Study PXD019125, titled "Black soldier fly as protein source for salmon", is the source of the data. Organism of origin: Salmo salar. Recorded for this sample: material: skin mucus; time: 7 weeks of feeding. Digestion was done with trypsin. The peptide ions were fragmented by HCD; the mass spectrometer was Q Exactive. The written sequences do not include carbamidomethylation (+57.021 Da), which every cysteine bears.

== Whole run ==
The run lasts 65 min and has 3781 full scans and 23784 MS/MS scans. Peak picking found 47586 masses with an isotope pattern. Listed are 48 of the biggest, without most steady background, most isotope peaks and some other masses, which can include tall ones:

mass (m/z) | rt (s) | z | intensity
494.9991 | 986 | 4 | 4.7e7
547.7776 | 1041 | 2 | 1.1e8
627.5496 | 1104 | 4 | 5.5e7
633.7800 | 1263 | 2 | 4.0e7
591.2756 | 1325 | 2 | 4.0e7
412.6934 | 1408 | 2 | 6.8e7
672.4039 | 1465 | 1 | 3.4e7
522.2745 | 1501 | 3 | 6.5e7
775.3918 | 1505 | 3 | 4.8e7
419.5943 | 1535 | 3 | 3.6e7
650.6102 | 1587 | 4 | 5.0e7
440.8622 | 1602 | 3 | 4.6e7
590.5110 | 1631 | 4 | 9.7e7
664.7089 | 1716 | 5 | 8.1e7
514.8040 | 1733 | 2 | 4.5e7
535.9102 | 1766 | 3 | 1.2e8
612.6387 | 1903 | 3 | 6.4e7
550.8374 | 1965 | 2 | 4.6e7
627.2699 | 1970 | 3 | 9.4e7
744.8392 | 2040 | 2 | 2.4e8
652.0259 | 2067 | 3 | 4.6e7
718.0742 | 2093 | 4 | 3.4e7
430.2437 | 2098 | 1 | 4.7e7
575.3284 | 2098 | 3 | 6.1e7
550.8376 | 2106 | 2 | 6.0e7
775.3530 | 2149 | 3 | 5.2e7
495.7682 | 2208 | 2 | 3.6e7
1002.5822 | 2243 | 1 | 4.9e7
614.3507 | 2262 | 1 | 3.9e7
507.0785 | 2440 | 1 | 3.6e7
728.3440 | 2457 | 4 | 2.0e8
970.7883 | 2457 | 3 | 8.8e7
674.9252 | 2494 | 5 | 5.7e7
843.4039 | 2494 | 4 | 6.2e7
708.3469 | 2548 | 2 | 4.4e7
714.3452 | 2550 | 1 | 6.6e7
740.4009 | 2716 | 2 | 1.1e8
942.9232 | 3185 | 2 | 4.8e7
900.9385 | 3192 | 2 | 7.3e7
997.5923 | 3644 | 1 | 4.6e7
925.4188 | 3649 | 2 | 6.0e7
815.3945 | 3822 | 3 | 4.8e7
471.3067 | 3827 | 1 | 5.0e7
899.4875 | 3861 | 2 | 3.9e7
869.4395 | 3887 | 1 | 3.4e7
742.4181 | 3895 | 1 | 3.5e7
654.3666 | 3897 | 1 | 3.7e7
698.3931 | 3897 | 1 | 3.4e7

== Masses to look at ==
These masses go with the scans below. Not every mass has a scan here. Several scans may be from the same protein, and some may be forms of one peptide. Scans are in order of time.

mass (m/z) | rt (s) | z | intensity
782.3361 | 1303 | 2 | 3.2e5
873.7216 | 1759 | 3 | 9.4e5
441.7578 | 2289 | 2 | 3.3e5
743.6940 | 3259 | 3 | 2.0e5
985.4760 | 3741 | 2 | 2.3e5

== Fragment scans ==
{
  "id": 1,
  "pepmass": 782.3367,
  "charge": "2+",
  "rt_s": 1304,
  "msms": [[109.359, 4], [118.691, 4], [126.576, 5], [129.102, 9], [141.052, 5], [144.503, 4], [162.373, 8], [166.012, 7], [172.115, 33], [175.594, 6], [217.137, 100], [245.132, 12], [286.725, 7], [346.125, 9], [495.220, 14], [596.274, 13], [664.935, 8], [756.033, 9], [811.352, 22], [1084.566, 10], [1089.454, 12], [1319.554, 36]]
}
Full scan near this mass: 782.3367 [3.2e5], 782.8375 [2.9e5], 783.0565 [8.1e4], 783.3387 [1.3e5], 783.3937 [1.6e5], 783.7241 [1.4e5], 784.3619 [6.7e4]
What it could be: {"MITEDYSQTCSTK": "90%"}
Protein: Uncharacterized protein isoform X1 (LOC106594338, A0ABM3EAZ5)
Labelled peaks:
m/z 495.22: y4
m/z 596.27: y5
m/z 811.35: y7
m/z 1089.45: y9
m/z 1319.55: y11
m/z 245.13: b2
m/z 129.10: y1-H2O
m/z 217.14: a2
m/z 346.13: TED internal

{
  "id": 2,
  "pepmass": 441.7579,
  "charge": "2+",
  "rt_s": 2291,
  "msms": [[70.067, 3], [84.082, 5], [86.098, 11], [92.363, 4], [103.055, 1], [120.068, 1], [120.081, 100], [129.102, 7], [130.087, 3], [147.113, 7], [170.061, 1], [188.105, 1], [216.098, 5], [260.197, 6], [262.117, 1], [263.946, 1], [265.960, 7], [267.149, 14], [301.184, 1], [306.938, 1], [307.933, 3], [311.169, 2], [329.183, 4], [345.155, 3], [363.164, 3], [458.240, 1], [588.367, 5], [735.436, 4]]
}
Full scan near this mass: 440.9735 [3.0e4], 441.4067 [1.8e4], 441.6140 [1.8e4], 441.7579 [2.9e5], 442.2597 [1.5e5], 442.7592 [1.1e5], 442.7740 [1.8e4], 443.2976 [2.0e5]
What it could be: {"FFNTLLK": "95%"}
Protein: Uncharacterized protein isoform X1 (LOC106594338, A0ABM3EAZ5)
Labelled peaks:
m/z 147.11: y1
m/z 260.20: y2
m/z 588.37: y5
m/z 735.44: y6
m/z 129.10: y1-H2O
m/z 130.09: y1-NH3
m/z 267.15: a2
m/z 188.11: NT-CO internal
m/z 216.10: NT internal
m/z 262.12: FN internal
m/z 311.17: NTL-H2O internal
m/z 329.18: NTL internal
m/z 345.16: FNT-H2O internal
m/z 363.16: FNT internal
m/z 84.08: K-NH3 immonium
m/z 86.10: L/I immonium
m/z 120.08: F immonium

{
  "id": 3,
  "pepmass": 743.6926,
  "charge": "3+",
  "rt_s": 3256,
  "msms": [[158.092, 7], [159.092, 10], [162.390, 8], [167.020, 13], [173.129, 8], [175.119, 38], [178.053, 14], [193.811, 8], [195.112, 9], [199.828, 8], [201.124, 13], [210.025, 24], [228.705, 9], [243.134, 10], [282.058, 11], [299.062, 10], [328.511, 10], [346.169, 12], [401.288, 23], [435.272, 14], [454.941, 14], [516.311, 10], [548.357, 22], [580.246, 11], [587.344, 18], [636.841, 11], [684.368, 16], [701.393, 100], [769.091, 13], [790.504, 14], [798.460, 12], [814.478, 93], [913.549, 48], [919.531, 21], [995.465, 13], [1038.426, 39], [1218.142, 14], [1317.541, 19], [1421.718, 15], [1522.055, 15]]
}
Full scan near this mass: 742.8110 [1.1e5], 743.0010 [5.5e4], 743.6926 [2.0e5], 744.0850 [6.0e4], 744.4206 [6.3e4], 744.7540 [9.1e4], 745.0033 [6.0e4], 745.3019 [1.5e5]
What it could be: {"MKSSCSLEDMFVLNADILR": "90%"}
Protein: Uncharacterized protein isoform X1 (LOC106594338, A0ABM3EAZ5)
Labelled peaks:
m/z 175.12: y1
m/z 401.29: y3
m/z 516.31: y4
m/z 587.34: y5
m/z 701.39: y6
m/z 814.48: y7
m/z 913.55: y8
m/z 1038.43: b9
m/z 158.09: y1-NH3
m/z 684.37: y6-NH3
m/z 173.13: SL-CO internal
m/z 201.12: SL internal
m/z 243.13: LE internal

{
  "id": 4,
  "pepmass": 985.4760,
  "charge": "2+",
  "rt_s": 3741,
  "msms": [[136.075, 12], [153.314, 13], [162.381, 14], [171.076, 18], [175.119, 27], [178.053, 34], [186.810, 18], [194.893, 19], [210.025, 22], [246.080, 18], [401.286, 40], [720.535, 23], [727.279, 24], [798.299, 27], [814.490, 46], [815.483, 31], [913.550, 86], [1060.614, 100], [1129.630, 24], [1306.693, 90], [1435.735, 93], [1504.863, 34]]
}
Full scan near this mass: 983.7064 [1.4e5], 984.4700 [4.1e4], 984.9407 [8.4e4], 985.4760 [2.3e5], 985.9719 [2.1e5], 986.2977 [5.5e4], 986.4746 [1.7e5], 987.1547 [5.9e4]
Relative to scan 3, the neutral mass is about 259.12 Da lighter. Recurring here: scan 3's y1, y3, y7 and y8.
What it could be: {"SSCSLEDMFVLNADILR": "90%"}
Protein: Uncharacterized protein isoform X1 (LOC106594338, A0ABM3EAZ5)
Labelled peaks:
m/z 175.12: y1
m/z 401.29: y3
m/z 814.49: y7
m/z 913.55: y8
m/z 1060.61: y9
m/z 1306.69: y11
m/z 1435.74: y12

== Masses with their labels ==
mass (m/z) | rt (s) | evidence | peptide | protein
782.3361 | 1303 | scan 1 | MITEDYSQTCSTK | Uncharacterized protein isoform X1 (A0ABM3EAZ5)
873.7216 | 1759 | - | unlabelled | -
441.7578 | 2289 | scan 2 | FFNTLLK | Uncharacterized protein isoform X1 (A0ABM3EAZ5)
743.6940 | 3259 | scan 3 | MKSSCSLEDMFVLNADILR | Uncharacterized protein isoform X1 (A0ABM3EAZ5)
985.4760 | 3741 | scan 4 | SSCSLEDMFVLNADILR | Uncharacterized protein isoform X1 (A0ABM3EAZ5)

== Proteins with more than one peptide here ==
- Scans 1, 2, 3 and 4: 4 peptides of Uncharacterized protein isoform X1 (LOC106594338, A0ABM3EAZ5). These scans cover residues 376-388 and 1082-1107 of its 1107 residues.